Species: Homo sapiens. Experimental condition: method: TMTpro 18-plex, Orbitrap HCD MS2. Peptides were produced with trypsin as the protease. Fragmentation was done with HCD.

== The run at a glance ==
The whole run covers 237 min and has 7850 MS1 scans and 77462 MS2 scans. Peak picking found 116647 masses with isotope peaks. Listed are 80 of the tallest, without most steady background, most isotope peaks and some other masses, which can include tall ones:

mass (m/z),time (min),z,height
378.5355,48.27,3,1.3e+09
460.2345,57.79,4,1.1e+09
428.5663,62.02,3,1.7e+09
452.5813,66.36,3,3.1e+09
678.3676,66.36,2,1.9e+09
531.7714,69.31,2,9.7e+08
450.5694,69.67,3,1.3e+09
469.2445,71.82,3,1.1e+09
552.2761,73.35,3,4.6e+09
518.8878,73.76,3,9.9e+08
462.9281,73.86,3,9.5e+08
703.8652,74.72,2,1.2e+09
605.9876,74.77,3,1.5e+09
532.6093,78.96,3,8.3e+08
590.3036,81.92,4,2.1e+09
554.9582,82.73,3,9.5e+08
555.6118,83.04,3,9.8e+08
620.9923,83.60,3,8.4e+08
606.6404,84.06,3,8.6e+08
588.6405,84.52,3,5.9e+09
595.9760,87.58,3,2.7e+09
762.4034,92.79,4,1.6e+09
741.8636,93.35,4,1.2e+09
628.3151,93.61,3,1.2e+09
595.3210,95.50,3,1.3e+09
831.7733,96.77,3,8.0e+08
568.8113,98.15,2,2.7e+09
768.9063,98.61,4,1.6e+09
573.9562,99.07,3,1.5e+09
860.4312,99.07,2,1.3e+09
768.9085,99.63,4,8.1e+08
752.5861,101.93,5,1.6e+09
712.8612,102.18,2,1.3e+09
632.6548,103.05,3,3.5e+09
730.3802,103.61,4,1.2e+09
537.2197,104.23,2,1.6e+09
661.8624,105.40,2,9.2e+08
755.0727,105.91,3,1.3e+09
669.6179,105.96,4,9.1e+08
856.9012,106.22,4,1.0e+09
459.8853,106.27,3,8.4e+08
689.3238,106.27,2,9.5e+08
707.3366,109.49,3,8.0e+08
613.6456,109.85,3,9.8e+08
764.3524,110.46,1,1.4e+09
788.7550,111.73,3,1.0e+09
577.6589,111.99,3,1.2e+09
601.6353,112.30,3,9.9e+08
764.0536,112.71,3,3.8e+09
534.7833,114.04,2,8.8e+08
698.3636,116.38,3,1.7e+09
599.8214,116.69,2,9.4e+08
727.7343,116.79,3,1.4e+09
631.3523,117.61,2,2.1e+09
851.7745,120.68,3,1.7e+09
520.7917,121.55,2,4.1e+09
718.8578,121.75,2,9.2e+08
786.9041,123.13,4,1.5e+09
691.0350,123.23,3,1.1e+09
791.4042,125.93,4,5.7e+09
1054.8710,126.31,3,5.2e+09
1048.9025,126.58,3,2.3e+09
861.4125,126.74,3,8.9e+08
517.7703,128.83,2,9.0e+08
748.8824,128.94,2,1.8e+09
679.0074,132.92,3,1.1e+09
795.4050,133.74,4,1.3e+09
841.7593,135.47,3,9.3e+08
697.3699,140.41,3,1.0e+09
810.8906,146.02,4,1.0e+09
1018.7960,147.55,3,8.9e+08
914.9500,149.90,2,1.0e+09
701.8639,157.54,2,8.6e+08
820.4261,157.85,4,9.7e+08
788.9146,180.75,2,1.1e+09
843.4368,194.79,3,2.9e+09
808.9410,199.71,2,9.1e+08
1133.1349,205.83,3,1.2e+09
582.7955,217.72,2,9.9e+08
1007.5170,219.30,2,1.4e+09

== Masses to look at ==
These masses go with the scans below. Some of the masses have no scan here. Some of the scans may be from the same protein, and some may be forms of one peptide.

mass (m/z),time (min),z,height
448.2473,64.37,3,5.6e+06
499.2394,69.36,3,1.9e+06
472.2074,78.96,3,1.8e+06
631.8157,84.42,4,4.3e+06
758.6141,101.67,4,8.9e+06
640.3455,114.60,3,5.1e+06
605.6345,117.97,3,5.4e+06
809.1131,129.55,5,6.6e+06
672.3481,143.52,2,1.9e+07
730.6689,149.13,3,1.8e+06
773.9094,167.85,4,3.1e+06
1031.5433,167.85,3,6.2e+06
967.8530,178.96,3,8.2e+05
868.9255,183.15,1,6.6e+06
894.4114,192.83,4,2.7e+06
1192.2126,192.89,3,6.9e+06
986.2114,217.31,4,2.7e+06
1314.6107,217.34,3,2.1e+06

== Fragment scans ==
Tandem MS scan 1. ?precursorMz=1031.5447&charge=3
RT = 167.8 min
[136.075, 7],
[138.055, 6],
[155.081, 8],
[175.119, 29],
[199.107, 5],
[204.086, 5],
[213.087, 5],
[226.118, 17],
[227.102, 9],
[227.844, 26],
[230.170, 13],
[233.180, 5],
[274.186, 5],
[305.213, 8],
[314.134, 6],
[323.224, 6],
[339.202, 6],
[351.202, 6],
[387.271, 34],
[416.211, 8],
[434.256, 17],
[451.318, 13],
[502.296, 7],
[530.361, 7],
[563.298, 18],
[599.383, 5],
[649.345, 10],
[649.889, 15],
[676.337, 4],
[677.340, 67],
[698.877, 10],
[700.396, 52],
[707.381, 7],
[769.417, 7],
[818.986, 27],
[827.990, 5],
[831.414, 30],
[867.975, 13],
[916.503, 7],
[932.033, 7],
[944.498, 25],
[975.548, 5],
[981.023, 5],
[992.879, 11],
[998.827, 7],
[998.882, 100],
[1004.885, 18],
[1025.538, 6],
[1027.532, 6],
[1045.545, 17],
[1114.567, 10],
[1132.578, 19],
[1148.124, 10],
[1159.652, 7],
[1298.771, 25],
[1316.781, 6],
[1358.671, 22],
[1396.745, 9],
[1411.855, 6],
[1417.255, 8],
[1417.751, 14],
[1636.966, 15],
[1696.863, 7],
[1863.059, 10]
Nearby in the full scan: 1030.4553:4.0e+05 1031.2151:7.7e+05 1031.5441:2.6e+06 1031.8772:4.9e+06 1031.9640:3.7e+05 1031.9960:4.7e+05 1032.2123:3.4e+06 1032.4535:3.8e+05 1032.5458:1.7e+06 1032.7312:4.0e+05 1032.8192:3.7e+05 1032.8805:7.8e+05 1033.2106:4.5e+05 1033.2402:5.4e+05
Best match: [TMTpro]-EENPGLTSPEPQLPK[TMTpro]S[Phospho]PTDLVR (99%)
What each peak is:
m/z 155.081: internal PG
m/z 175.119: y1
m/z 199.107: internal PT
m/z 226.118: internal PQ
m/z 227.102: internal PE
m/z 274.186: y2
m/z 305.213: intact tag
m/z 314.134: internal SPE
m/z 339.202: internal PQL
m/z 387.271: y3
m/z 434.256: b1
m/z 502.296: y4
m/z 530.361: internal PK[TMTpro]
m/z 563.298: b2
m/z 649.345: a3
m/z 649.889: y9-H3PO4^2+
m/z 677.340: b3
m/z 698.877: y9^2+
m/z 700.396: y6
m/z 769.417: y7-H3PO4
m/z 818.986: y12-H3PO4^2+
m/z 831.414: b5
m/z 867.975: y12^2+
m/z 916.503: a6
m/z 932.033: y14-H3PO4^2+
m/z 944.498: b6
m/z 975.548: y15-H3PO4^2+
m/z 981.023: y14^2+
m/z 998.882: parent-H3PO4^3+
m/z 1025.538: parent-H2O^3+
m/z 1027.532: b7-H2O
m/z 1045.545: b7
m/z 1114.567: b8-H2O
m/z 1132.578: b8
m/z 1148.124: b16-H3PO4^2+
m/z 1159.652: y19-H3PO4^2+
m/z 1298.771: y9-H3PO4
m/z 1358.671: b10
m/z 1396.745: y9
m/z 1411.855: y10-H3PO4
m/z 1636.966: y12-H3PO4
m/z 1696.863: b13
m/z 1863.059: y14-H3PO4

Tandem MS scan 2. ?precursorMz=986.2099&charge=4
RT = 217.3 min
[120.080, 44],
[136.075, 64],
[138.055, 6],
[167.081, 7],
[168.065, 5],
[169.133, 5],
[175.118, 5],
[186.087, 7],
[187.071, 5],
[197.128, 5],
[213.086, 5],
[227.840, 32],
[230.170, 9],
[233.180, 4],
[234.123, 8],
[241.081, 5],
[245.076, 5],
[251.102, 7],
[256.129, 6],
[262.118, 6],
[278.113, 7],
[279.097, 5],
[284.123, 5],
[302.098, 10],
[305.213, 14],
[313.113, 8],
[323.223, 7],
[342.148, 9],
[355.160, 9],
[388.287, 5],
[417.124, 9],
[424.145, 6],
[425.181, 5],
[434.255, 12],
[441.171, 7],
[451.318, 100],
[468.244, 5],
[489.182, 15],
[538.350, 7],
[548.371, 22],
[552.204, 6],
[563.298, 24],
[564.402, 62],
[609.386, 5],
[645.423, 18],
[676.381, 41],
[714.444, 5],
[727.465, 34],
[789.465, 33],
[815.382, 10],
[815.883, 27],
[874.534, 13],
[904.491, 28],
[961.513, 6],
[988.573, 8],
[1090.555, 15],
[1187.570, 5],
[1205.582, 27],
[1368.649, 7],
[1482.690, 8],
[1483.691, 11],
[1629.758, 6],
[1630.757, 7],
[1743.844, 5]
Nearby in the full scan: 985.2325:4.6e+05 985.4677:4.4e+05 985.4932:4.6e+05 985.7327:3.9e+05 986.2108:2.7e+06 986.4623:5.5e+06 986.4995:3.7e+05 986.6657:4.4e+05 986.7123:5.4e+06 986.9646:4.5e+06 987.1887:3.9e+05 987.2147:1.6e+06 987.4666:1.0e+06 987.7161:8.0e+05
Best match: [TMTpro]-EELLDGEDYNFLQGAS[Phospho]DQESNGSANFYIK[TMTpro] (35%); alternatively [TMTpro]-EELLDGEDYNFLQGASDQES[Phospho]NGSANFYIK[TMTpro] (30%); alternatively [TMTpro]-EELLDGEDYNFLQGASDQESNGS[Phospho]ANFYIK[TMTpro] (30%)
Same sequence; the site is what is uncertain.
What each peak is (first sequence):
m/z 120.080: Imm-F
m/z 136.075: Imm-Y
m/z 186.087: internal QG
m/z 187.071: internal GE
m/z 234.123: internal NF-CO
m/z 245.076: internal ED
m/z 251.102: internal DY-CO
m/z 262.118: internal NF
m/z 278.113: internal YN
m/z 279.097: internal DY
m/z 302.098: internal DGE
m/z 305.213: intact tag
m/z 417.124: internal DGED
m/z 425.181: internal YNF
m/z 434.255: b1
m/z 451.318: y1
m/z 563.298: b2
m/z 564.402: y2
m/z 676.381: b3
m/z 727.465: y3
m/z 789.465: b4
m/z 874.534: y4
m/z 904.491: b5
m/z 961.513: b6
m/z 988.573: y5
m/z 1090.555: b7
m/z 1187.570: b8-H2O
m/z 1205.582: b8
m/z 1368.649: b9
m/z 1482.690: b10
m/z 1483.691: b10 iso1
m/z 1629.758: b11
m/z 1630.757: b11 iso1

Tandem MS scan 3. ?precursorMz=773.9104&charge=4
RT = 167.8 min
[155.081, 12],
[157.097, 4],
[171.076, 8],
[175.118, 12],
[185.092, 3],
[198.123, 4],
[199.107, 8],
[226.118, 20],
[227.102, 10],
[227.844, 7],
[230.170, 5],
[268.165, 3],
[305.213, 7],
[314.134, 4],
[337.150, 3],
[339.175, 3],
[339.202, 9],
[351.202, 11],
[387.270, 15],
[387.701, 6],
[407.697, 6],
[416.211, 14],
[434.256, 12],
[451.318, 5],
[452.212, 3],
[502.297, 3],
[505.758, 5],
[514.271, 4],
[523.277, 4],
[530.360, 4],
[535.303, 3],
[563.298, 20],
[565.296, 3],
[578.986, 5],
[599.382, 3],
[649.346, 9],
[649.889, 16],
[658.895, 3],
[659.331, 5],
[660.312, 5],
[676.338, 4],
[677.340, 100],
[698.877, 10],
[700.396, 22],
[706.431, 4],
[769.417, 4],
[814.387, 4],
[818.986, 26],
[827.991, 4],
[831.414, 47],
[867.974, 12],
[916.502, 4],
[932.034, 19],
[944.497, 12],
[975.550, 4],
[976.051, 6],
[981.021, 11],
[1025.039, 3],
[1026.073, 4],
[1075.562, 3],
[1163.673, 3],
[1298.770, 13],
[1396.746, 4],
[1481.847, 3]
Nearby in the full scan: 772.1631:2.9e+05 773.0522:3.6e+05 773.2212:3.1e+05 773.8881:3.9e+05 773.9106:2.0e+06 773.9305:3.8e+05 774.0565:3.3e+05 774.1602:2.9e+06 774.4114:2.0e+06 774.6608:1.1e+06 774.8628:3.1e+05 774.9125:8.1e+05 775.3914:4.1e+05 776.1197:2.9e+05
The same neutral mass as scan 1, in a different charge state and at about the same time. Shared peaks include scan 1's y1, y3, y4, y6, y9, y9^2+, y12^2+ and y14^2+.
Best match: [TMTpro]-EENPGLTSPEPQLPK[TMTpro]S[Phospho]PTDLVR (99%)
What each peak is:
m/z 155.081: internal PG
m/z 157.097: internal SP-CO
m/z 175.118: y1
m/z 185.092: internal SP
m/z 198.123: internal PQ-CO
m/z 199.107: internal PT
m/z 226.118: internal PQ
m/z 227.102: internal PE
m/z 268.165: internal PGL
m/z 305.213: intact tag
m/z 314.134: internal SPE
m/z 339.202: internal PQL
m/z 387.270: y3
m/z 434.256: b1
m/z 452.212: internal PEPQ
m/z 502.297: y4
m/z 530.360: internal PK[TMTpro]
m/z 535.303: a2
m/z 563.298: b2
m/z 565.296: internal PEPQL
m/z 578.986: y12^3+
m/z 649.346: a3
m/z 649.889: y9-H3PO4^2+
m/z 659.331: b3-H2O
m/z 660.312: b3-NH3
m/z 677.340: b3
m/z 698.877: y9^2+
m/z 700.396: y6
m/z 706.431: y10-H3PO4^2+
m/z 814.387: b5-NH3
m/z 818.986: y12-H3PO4^2+
m/z 831.414: b5
m/z 867.974: y12^2+
m/z 916.502: a6
m/z 932.034: y14-H3PO4^2+
m/z 944.497: b6
m/z 975.550: y15-H3PO4^2+
m/z 976.051: y15-H3PO4^2+ iso1
m/z 981.021: y14^2+
m/z 1026.073: y16-H3PO4^2+
m/z 1298.770: y9-H3PO4
m/z 1396.746: y9

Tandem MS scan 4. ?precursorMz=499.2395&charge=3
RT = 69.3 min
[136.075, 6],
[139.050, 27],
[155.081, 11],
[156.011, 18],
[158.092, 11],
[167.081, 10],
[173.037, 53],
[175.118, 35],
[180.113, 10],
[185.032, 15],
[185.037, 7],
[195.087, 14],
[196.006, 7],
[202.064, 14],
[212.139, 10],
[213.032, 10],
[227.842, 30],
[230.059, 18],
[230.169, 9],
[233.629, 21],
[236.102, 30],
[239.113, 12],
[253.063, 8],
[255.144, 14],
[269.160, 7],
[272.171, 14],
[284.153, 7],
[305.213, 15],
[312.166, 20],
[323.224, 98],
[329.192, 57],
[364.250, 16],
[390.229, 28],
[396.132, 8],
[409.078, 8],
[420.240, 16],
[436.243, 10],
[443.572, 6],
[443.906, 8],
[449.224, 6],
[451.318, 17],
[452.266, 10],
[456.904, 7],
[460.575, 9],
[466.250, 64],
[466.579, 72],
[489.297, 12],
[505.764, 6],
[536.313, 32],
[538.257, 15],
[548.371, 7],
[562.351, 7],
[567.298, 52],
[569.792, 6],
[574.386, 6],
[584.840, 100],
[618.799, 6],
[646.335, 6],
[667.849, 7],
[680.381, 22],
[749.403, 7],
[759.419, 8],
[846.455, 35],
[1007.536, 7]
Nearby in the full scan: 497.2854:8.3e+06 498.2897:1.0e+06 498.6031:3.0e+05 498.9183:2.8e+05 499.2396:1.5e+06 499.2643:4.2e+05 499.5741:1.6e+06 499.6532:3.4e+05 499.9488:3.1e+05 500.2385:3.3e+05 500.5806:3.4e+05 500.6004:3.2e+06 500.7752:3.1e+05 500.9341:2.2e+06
Best match: [TMTpro]-SC[Carbamidomethyl]PS[Phospho]ITHGPR (65%); alternatively [TMTpro]-S[Phospho]C[Carbamidomethyl]PSITHGPR (35%)
Same sequence; the site is what is uncertain.
What each peak is (first sequence):
m/z 158.092: y1-NH3
m/z 175.118: y1
m/z 233.629: y4^2+
m/z 255.144: y2-NH3
m/z 272.171: y2
m/z 284.153: y5^2+
m/z 305.213: intact tag
m/z 312.166: y3-NH3
m/z 329.192: y3
m/z 364.250: a1
m/z 449.224: y4-NH3
m/z 466.250: y4
m/z 466.579: parent-H3PO4^3+
m/z 567.298: y5
m/z 680.381: y6
m/z 749.403: y7-H3PO4
m/z 846.455: y8-H3PO4

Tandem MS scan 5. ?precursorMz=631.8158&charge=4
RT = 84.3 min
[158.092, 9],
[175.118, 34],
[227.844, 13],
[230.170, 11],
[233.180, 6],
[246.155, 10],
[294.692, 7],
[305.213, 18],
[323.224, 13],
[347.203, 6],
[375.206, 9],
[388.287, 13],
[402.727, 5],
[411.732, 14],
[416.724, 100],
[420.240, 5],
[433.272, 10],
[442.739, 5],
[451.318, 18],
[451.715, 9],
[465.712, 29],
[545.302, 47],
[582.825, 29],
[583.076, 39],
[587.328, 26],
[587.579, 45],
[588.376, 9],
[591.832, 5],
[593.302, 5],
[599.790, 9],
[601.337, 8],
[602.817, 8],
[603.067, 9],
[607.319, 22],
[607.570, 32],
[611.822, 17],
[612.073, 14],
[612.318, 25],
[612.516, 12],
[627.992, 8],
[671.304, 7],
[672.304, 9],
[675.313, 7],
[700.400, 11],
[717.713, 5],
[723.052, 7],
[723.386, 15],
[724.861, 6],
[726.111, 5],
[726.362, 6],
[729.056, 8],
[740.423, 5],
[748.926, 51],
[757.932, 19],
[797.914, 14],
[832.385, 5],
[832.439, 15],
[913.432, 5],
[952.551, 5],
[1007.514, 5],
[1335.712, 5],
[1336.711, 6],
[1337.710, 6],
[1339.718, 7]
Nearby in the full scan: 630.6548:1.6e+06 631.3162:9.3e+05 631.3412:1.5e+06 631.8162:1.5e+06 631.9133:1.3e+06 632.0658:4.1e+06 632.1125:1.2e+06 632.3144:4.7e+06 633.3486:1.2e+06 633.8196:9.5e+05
Best match: [TMTpro]-QC[Carbamidomethyl]RT[Phospho]PPQQK[TMTpro]S[Phospho]PTTAR (99%)
What each peak is:
m/z 158.092: y1-NH3
m/z 175.118: y1
m/z 246.155: y2
m/z 305.213: intact tag
m/z 347.203: y3
m/z 375.206: b3^2+
m/z 416.724: b4-H3PO4^2+
m/z 433.272: b1
m/z 465.712: b4^2+
m/z 545.302: y5
m/z 593.302: b2
m/z 607.319: parent-H3PO4^4+
m/z 607.570: parent-H3PO4^4+ iso1
m/z 700.400: y10-H3PO4^2+
m/z 748.926: y11-H3PO4^2+
m/z 797.914: y11^2+
m/z 832.439: b4-H3PO4

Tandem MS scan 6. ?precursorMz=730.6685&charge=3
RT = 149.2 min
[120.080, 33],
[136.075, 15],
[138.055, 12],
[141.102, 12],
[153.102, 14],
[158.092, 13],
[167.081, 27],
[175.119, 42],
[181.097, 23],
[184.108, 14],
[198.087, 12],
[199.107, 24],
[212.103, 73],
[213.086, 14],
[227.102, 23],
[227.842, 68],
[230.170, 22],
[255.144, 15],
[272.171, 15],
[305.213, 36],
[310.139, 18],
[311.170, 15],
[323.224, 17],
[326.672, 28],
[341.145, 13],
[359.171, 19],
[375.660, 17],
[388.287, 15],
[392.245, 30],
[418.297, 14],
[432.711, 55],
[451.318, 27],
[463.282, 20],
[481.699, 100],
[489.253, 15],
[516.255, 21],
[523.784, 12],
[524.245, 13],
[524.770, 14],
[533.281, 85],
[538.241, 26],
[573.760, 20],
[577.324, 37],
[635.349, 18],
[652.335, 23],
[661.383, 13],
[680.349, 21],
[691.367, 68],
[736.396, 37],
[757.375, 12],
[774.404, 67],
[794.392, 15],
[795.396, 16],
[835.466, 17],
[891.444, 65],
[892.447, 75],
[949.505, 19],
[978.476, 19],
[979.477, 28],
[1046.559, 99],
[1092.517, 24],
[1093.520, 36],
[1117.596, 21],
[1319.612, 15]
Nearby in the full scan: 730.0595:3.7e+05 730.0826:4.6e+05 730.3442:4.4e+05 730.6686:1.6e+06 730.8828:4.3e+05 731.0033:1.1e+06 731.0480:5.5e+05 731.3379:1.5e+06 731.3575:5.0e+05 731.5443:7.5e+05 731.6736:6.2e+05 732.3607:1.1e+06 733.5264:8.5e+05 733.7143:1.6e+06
Best match: [TMTpro]-SANNT[Phospho]PENSPNFPNFR (99%)
What each peak is:
m/z 120.080: Imm-F
m/z 158.092: y1-NH3
m/z 175.119: y1
m/z 305.213: intact tag
m/z 341.145: internal PEN
m/z 359.171: internal PNF
m/z 392.245: b1
m/z 463.282: b2
m/z 516.255: y4-NH3
m/z 533.281: y4
m/z 577.324: b3
m/z 680.349: y5
m/z 691.367: b4
m/z 774.404: b5-H3PO4
m/z 794.392: y6
m/z 891.444: y7
m/z 978.476: y8
m/z 1092.517: y9

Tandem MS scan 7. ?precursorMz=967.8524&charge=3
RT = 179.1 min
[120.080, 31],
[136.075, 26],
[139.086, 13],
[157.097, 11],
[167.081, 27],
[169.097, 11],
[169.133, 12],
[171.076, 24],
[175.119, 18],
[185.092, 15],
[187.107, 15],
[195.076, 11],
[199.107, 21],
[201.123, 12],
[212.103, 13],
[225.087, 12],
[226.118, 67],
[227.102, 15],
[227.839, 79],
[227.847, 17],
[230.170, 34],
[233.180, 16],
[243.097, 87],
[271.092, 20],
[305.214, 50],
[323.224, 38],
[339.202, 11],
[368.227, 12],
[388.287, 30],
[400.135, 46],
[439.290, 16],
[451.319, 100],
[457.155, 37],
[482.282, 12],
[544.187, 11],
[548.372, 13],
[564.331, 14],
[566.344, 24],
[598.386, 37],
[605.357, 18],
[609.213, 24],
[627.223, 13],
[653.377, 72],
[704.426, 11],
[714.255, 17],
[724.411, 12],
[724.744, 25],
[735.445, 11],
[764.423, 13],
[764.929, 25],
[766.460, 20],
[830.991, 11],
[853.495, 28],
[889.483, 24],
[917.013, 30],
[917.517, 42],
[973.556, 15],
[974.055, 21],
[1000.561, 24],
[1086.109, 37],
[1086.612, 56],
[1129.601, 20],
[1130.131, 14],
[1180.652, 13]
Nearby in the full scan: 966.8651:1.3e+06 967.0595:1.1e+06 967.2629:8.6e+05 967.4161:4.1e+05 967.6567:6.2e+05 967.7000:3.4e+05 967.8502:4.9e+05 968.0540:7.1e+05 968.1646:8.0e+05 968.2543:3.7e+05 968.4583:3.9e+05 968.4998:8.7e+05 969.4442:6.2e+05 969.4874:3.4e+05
Best match: no confident match

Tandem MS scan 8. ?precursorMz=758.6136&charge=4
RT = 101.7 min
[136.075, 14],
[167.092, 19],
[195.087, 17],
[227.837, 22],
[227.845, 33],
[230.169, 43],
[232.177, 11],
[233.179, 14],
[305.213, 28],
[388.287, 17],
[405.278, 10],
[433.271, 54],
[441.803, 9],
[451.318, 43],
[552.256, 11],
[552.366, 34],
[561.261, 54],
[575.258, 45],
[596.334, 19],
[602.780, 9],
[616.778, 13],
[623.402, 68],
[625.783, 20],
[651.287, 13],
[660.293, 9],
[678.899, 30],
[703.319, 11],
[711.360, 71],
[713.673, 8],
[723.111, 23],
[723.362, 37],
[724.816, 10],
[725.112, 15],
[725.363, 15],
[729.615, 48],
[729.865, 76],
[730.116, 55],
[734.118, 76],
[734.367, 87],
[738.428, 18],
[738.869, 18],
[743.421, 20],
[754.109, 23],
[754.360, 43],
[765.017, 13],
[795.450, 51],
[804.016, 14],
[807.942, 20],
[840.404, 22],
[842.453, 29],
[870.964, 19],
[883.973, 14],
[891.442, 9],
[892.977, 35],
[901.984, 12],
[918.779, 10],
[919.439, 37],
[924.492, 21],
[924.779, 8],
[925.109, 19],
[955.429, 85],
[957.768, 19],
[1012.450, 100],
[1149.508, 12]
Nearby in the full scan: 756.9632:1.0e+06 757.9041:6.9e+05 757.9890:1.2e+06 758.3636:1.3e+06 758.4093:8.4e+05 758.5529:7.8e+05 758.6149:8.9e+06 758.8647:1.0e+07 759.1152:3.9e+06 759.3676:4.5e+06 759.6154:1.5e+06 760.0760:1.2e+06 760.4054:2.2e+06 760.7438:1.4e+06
Best match: [TMTpro]-QYDEDGHTS[Phospho]EEK[TMTpro]EGDATK[TMTpro] (98%)
What each peak is:
m/z 136.075: Imm-Y
m/z 167.092: internal GH-CO
m/z 195.087: internal GH
m/z 305.213: intact tag
m/z 405.278: a1
m/z 433.271: b1
m/z 451.318: y1
m/z 552.366: y2
m/z 575.258: b7^2+
m/z 596.334: b2
m/z 616.778: b8-H2O^2+
m/z 623.402: y3
m/z 625.783: b8^2+
m/z 660.293: b9-H3PO4^2+
m/z 678.899: y7^2+
m/z 703.319: b12^3+
m/z 711.360: b3
m/z 724.816: b10-H3PO4^2+
m/z 734.118: parent-H3PO4^4+
m/z 734.367: parent-H3PO4^4+ iso1
m/z 738.428: y4
m/z 743.421: y8^2+
m/z 754.109: parent-H2O^4+
m/z 754.360: parent-NH3^4+
m/z 795.450: y5
m/z 807.942: y9^2+
m/z 840.404: b4
m/z 842.453: y10-H3PO4^2+
m/z 891.442: y10^2+
m/z 892.977: y11-H3PO4^2+
m/z 924.492: y6
m/z 955.429: b5
m/z 1012.450: b6
m/z 1149.508: b7

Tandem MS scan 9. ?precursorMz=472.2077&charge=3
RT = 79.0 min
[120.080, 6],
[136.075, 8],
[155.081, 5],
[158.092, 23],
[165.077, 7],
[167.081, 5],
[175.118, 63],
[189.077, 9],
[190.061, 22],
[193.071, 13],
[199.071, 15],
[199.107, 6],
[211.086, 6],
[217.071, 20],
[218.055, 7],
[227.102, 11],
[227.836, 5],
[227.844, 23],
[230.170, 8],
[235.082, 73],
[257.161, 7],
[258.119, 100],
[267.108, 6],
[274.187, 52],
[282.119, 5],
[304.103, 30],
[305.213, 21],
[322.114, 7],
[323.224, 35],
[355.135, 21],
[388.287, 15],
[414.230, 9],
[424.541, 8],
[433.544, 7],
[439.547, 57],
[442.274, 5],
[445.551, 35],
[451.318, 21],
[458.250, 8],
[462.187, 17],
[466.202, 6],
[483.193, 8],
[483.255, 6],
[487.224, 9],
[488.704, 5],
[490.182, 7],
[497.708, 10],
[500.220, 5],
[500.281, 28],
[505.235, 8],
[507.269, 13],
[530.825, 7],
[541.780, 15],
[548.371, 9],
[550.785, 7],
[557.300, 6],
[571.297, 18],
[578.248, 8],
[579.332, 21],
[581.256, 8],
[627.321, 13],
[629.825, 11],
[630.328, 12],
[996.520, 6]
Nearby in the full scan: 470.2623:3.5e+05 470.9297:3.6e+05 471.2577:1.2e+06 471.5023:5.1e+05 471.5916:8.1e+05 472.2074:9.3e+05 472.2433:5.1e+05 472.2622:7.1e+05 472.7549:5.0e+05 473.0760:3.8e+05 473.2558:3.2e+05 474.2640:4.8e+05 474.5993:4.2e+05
Best match: unassigned

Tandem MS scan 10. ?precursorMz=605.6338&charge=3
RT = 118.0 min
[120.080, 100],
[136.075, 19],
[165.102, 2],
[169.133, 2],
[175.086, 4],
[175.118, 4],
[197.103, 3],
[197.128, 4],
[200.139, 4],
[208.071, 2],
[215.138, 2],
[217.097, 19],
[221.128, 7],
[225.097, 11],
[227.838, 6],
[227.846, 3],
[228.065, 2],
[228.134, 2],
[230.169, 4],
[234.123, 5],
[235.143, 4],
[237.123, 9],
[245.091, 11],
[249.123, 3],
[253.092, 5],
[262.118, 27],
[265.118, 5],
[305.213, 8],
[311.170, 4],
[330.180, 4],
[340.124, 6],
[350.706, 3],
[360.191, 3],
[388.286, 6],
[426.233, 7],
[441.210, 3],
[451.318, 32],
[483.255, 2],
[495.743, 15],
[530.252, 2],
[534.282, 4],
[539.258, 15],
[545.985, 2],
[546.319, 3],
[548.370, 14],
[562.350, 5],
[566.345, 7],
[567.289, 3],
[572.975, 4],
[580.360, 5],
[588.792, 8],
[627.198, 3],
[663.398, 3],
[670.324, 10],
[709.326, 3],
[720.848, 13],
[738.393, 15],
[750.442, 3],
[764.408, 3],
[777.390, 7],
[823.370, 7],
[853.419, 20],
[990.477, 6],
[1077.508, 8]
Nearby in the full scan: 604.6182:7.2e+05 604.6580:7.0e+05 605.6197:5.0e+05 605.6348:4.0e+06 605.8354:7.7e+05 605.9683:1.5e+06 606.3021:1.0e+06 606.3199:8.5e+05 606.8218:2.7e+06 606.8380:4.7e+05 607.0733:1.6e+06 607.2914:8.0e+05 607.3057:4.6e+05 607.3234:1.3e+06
Best match: FNLTYVSHDGDDK[TMTpro] (99%)
What each peak is:
m/z 120.080: Imm-F
m/z 136.075: Imm-Y
m/z 197.103: internal SH-CO
m/z 197.128: internal LT-H2O
m/z 200.139: internal NL-CO
m/z 215.138: internal LT
m/z 225.097: internal SH
m/z 228.134: internal NL
m/z 234.123: a2
m/z 237.123: internal TY-CO
m/z 245.091: b2-NH3
m/z 253.092: internal HD
m/z 262.118: b2
m/z 265.118: internal TY
m/z 305.213: intact tag
m/z 340.124: internal SHD
m/z 451.318: y1
m/z 495.743: y6^2+
m/z 530.252: b9-H2O^2+
m/z 566.345: y2
m/z 588.792: y8^2+
m/z 670.324: y9^2+
m/z 720.848: y10^2+
m/z 777.390: y11^2+
m/z 853.419: y5
m/z 990.477: y6

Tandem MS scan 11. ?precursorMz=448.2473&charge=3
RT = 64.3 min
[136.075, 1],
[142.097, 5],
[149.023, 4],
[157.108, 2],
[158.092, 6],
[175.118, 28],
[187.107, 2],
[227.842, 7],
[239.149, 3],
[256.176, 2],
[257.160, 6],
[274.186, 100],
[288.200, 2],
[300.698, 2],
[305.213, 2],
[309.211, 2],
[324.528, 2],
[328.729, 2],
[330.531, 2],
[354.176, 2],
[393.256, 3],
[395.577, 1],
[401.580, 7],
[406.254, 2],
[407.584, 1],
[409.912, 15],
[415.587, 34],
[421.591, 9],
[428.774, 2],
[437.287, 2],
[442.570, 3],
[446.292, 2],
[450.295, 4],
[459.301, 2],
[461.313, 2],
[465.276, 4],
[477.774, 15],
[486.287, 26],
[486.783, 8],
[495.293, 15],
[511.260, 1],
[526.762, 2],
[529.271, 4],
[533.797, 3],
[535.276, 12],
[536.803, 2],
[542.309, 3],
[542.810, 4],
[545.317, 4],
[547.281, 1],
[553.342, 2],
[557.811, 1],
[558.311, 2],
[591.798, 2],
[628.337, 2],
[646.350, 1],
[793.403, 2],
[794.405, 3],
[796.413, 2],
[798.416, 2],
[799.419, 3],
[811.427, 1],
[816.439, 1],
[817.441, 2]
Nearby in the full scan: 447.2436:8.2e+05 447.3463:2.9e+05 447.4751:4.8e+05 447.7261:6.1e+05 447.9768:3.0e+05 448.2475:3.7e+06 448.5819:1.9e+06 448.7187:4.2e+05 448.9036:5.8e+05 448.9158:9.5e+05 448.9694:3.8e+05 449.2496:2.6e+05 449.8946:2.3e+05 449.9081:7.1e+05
Best match: [TMTpro]-RRVS[Phospho]ADVR (99%)
What each peak is:
m/z 157.108: y1-H2O
m/z 158.092: y1-NH3
m/z 175.118: y1
m/z 256.176: y2-H2O
m/z 257.160: y2-NH3
m/z 274.186: y2
m/z 300.698: b2-NH3^2+
m/z 305.213: intact tag
m/z 309.211: b2^2+
m/z 393.256: b4-H3PO4^2+
m/z 415.587: parent-H3PO4^3+
m/z 428.774: b5-H3PO4^2+
m/z 442.570: parent-NH3^3+
m/z 461.313: b1
m/z 486.287: b6-H3PO4^2+
m/z 526.762: b6-NH3^2+
m/z 529.271: y5-H3PO4
m/z 535.276: b6^2+
m/z 628.337: y6-H3PO4

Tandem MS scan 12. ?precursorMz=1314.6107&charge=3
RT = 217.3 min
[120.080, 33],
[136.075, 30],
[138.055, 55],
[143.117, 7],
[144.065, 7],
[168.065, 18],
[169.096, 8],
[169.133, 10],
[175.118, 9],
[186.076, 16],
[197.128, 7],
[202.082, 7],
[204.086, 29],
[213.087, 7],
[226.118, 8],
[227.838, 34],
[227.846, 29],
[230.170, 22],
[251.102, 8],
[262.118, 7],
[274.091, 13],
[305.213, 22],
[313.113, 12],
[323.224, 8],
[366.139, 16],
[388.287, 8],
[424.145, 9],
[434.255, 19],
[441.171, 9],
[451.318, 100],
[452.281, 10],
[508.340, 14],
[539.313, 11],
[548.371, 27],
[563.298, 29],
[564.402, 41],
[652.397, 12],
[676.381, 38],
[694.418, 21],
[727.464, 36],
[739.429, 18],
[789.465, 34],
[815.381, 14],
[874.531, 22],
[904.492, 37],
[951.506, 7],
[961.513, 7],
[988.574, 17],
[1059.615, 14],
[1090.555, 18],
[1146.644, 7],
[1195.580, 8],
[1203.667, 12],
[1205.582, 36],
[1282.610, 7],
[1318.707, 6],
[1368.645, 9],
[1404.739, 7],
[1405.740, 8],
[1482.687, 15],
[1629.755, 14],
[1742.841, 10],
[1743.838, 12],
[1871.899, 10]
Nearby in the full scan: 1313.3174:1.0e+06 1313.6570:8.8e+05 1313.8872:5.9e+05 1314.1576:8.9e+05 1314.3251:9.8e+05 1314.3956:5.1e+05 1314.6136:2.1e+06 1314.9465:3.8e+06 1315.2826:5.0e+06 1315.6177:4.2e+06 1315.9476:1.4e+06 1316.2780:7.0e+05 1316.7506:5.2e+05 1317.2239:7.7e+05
Best match: [TMTpro]-EELLDGEDYNFLQGAS[Phospho]DQESNGSANFYIK[TMTpro] (90%); alternatively [TMTpro]-EELLDGEDYNFLQGASDQES[Phospho]NGSANFYIK[TMTpro] (5%)
Same sequence; the site is what is uncertain.
What each peak is (first sequence):
m/z 120.080: Imm-F
m/z 136.075: Imm-Y
m/z 202.082: internal SN
m/z 262.118: internal NF
m/z 305.213: intact tag
m/z 434.255: b1
m/z 451.318: y1
m/z 563.298: b2
m/z 564.402: y2
m/z 676.381: b3
m/z 727.464: y3
m/z 789.465: b4
m/z 874.531: y4
m/z 904.492: b5
m/z 961.513: b6
m/z 988.574: y5
m/z 1059.615: y6
m/z 1090.555: b7
m/z 1146.644: y7
m/z 1203.667: y8
m/z 1205.582: b8
m/z 1368.645: b9
m/z 1404.739: y10
m/z 1405.740: y10 iso1
m/z 1482.687: b10
m/z 1629.755: b11
m/z 1742.841: b12
m/z 1743.838: b12 iso1

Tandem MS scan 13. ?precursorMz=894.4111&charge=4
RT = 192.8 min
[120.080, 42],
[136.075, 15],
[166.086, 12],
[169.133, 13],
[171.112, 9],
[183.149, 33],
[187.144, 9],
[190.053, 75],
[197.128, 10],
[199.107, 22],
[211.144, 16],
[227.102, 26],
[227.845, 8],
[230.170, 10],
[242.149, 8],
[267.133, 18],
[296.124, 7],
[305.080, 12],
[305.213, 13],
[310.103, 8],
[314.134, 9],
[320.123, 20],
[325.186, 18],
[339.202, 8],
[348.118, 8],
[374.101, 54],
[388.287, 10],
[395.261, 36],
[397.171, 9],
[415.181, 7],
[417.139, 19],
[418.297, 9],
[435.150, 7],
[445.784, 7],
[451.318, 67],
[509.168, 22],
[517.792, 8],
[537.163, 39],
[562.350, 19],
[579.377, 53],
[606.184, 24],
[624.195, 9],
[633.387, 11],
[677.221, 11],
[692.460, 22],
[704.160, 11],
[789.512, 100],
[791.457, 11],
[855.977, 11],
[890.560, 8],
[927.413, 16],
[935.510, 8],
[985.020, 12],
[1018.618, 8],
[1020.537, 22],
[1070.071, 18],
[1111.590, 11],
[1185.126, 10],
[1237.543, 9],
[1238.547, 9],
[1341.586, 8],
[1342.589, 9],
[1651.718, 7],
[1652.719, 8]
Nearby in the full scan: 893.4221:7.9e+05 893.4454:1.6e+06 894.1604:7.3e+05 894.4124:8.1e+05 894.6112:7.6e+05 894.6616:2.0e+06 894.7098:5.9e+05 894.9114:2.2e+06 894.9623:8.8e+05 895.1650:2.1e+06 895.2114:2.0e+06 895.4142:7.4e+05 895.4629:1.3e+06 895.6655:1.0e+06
Best match: [Acetyl]-M[Oxidation]DS[Phospho]YSAPESTPSASSRPEDYFIGATPLQK[TMTpro] (75%); alternatively none of these (25%)
What each peak is:
m/z 120.080: Imm-F
m/z 136.075: Imm-Y
m/z 171.112: internal IG
m/z 183.149: internal PL-CO
m/z 190.053: b1
m/z 199.107: internal TP
m/z 211.144: internal PL
m/z 227.102: internal PE
m/z 242.149: internal LQ
m/z 296.124: internal PES-H2O
m/z 305.080: b2
m/z 305.213: intact tag
m/z 314.134: internal PES
m/z 339.202: internal PLQ
m/z 374.101: b3-H3PO4
m/z 395.261: y4^2+
m/z 415.181: internal PEST
m/z 445.784: y5^2+
m/z 451.318: y1
m/z 537.163: b4-H3PO4
m/z 562.350: y2-NH3
m/z 579.377: y2
m/z 624.195: b5-H3PO4
m/z 692.460: y3
m/z 704.160: b5-H2O
m/z 789.512: y4
m/z 890.560: y5
m/z 1018.618: y7

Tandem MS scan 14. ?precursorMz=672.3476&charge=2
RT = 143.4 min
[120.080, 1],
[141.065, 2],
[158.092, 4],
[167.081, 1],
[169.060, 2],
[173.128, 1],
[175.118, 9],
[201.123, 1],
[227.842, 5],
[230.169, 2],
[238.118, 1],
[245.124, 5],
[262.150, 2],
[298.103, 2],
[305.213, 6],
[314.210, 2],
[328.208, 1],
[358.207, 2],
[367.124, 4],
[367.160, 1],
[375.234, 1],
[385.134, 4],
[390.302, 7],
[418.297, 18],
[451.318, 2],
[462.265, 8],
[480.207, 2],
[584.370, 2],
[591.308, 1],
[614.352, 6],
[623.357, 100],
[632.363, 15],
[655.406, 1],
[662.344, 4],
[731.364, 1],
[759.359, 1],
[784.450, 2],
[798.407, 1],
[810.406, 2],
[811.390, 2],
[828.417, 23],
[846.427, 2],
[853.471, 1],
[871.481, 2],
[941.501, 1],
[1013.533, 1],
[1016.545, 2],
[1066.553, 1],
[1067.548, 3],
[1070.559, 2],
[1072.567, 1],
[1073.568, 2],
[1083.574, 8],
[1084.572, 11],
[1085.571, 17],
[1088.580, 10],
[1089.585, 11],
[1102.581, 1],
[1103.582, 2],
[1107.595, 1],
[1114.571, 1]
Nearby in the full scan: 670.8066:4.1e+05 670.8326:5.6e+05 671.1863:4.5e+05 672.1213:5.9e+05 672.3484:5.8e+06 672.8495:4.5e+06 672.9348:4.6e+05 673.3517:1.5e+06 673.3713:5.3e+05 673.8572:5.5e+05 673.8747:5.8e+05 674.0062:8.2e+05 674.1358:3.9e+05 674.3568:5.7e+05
Best match: [TMTpro]-LPS[Phospho]AESLSR (99%)
What each peak is:
m/z 158.092: y1-NH3
m/z 173.128: internal SL-CO
m/z 175.118: y1
m/z 201.123: internal SL
m/z 245.124: y2-NH3
m/z 262.150: y2
m/z 305.213: intact tag
m/z 358.207: y3-NH3
m/z 375.234: y3
m/z 390.302: a1
m/z 418.297: b1
m/z 462.265: y4
m/z 584.370: b3-H3PO4
m/z 591.308: y5
m/z 623.357: parent-H3PO4^2+
m/z 655.406: b4-H3PO4
m/z 662.344: y6
m/z 731.364: y7-H3PO4
m/z 784.450: b5-H3PO4
m/z 828.417: y8-H3PO4
m/z 871.481: b6-H3PO4

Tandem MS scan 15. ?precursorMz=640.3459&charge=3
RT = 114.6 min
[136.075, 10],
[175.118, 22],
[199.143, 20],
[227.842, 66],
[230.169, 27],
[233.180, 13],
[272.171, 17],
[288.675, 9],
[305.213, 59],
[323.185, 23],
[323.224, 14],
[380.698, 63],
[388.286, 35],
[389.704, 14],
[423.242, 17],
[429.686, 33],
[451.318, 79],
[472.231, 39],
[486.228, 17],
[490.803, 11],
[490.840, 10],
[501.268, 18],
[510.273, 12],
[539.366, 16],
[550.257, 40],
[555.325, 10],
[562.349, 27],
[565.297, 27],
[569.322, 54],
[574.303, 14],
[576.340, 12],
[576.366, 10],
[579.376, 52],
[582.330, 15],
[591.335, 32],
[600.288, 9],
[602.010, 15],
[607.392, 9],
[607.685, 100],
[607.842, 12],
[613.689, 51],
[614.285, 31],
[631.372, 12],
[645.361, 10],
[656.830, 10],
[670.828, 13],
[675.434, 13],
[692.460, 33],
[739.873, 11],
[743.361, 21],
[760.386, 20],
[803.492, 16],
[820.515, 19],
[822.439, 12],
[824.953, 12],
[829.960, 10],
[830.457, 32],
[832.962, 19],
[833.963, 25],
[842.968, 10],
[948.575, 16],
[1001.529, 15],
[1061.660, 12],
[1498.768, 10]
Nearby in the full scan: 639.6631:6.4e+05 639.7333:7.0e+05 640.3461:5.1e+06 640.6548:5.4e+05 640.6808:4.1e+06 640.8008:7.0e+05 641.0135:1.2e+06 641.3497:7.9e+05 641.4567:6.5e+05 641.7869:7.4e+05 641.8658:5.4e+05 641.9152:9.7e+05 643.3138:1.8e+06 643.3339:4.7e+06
Best match: [TMTpro]-RDS[Phospho]DIQQLQK[TMTpro] (99%)
What each peak is:
m/z 288.675: b2^2+
m/z 305.213: intact tag
m/z 323.185: b3-H3PO4^2+
m/z 380.698: b4-H3PO4^2+
m/z 429.686: b4^2+
m/z 451.318: y1
m/z 486.228: b5^2+
m/z 501.268: b6-H3PO4^2+
m/z 550.257: b6^2+
m/z 562.349: y2-NH3
m/z 565.297: b7-H3PO4^2+
m/z 576.340: b2
m/z 579.376: y2
m/z 607.685: parent-H3PO4^3+
m/z 614.285: b7^2+
m/z 645.361: b3-H3PO4
m/z 670.828: b8^2+
m/z 675.434: y3-NH3
m/z 692.460: y3
m/z 760.386: b4-H3PO4
m/z 803.492: y4-NH3
m/z 820.515: y4
m/z 948.575: y5
m/z 1001.529: b6-H3PO4
m/z 1061.660: y6

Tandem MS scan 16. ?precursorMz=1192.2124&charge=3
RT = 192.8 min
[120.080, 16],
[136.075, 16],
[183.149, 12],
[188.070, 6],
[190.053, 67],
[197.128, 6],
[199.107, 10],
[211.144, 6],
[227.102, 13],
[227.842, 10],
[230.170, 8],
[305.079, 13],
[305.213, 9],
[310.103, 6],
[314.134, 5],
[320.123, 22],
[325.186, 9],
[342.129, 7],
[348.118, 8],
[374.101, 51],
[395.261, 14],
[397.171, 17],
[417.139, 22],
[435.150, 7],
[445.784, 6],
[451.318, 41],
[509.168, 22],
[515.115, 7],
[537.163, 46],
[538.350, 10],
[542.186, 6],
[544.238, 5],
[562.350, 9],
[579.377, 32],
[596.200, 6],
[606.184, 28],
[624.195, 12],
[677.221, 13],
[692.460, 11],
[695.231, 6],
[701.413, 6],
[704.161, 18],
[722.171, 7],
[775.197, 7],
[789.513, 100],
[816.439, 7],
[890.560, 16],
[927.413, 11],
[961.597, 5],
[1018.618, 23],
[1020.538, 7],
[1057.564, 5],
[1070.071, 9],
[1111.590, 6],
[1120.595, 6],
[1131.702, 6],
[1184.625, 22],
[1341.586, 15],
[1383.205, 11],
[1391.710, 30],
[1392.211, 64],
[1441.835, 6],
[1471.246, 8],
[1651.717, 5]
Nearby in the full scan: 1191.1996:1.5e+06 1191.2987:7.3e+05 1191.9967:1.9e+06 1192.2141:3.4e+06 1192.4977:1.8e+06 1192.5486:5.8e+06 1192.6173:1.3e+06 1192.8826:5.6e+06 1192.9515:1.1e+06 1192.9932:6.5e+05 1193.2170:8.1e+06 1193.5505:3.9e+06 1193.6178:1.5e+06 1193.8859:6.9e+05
Best match: [Acetyl]-M[Oxidation]DS[Phospho]YSAPESTPSASSRPEDYFIGATPLQK[TMTpro] (98%)
What each peak is:
m/z 120.080: Imm-F
m/z 136.075: Imm-Y
m/z 183.149: internal PL-CO
m/z 190.053: b1
m/z 199.107: internal TP
m/z 211.144: internal PL
m/z 227.102: internal PE
m/z 305.079: b2
m/z 305.213: intact tag
m/z 314.134: internal PES
m/z 342.129: internal PED
m/z 374.101: b3-H3PO4
m/z 395.261: y4^2+
m/z 445.784: y5^2+
m/z 451.318: y1
m/z 537.163: b4-H3PO4
m/z 562.350: y2-NH3
m/z 579.377: y2
m/z 624.195: b5-H3PO4
m/z 692.460: y3
m/z 695.231: b6-H3PO4
m/z 704.161: b5-H2O
m/z 722.171: b5
m/z 775.197: b6-H2O
m/z 789.513: y4
m/z 890.560: y5
m/z 961.597: y6
m/z 1018.618: y7
m/z 1131.702: y8
m/z 1184.625: y19^2+
m/z 1383.205: y23-NH3^2+
m/z 1391.710: y23^2+
m/z 1392.211: y23^2+ iso1
m/z 1441.835: y10

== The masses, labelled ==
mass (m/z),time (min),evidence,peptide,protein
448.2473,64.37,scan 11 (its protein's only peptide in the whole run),[TMTpro]-RRVS[Phospho]ADVR,CASP8AP2 (rests on one peptide)
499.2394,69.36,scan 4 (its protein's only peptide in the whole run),[TMTpro]-SC[Carbamidomethyl]PS[Phospho]ITHGPR (site uncertain),FRMD5 (rests on one peptide)
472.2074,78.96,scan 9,unknown,-
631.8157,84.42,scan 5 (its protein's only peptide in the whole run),[TMTpro]-QC[Carbamidomethyl]RT[Phospho]PPQQK[TMTpro]S[Phospho]PTTAR,DENND5B (rests on one peptide)
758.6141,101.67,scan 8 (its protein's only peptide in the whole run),[TMTpro]-QYDEDGHTS[Phospho]EEK[TMTpro]EGDATK[TMTpro],KLC4 (rests on one peptide)
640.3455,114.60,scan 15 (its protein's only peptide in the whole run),[TMTpro]-RDS[Phospho]DIQQLQK[TMTpro],MED4 (rests on one peptide)
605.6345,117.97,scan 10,FNLTYVSHDGDDK[TMTpro],TARS1
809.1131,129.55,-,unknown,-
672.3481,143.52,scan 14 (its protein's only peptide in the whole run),[TMTpro]-LPS[Phospho]AESLSR,EFS (rests on one peptide)
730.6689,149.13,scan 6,[TMTpro]-SANNT[Phospho]PENSPNFPNFR,BAZ1A
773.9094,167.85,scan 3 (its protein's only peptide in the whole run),[TMTpro]-EENPGLTSPEPQLPK[TMTpro]S[Phospho]PTDLVR,ZSCAN5A (rests on one peptide)
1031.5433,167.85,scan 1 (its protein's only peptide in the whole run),[TMTpro]-EENPGLTSPEPQLPK[TMTpro]S[Phospho]PTDLVR,ZSCAN5A (rests on one peptide)
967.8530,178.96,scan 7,unknown,-
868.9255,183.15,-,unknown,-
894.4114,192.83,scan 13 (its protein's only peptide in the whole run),[Acetyl]-M[Oxidation]DS[Phospho]YSAPESTPSASSRPEDYFIGATPLQK[TMTpro] (uncertain),"CENPL, if the peptide is right (rests on one peptide)"
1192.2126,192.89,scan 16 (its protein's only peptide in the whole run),[Acetyl]-M[Oxidation]DS[Phospho]YSAPESTPSASSRPEDYFIGATPLQK[TMTpro],CENPL (rests on one peptide)
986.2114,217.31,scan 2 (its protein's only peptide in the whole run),[TMTpro]-EELLDGEDYNFLQGAS[Phospho]DQESNGSANFYIK[TMTpro] (site uncertain),MBTD1 (rests on one peptide)
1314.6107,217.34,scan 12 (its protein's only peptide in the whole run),[TMTpro]-EELLDGEDYNFLQGAS[Phospho]DQESNGSANFYIK[TMTpro] (site uncertain),MBTD1 (rests on one peptide)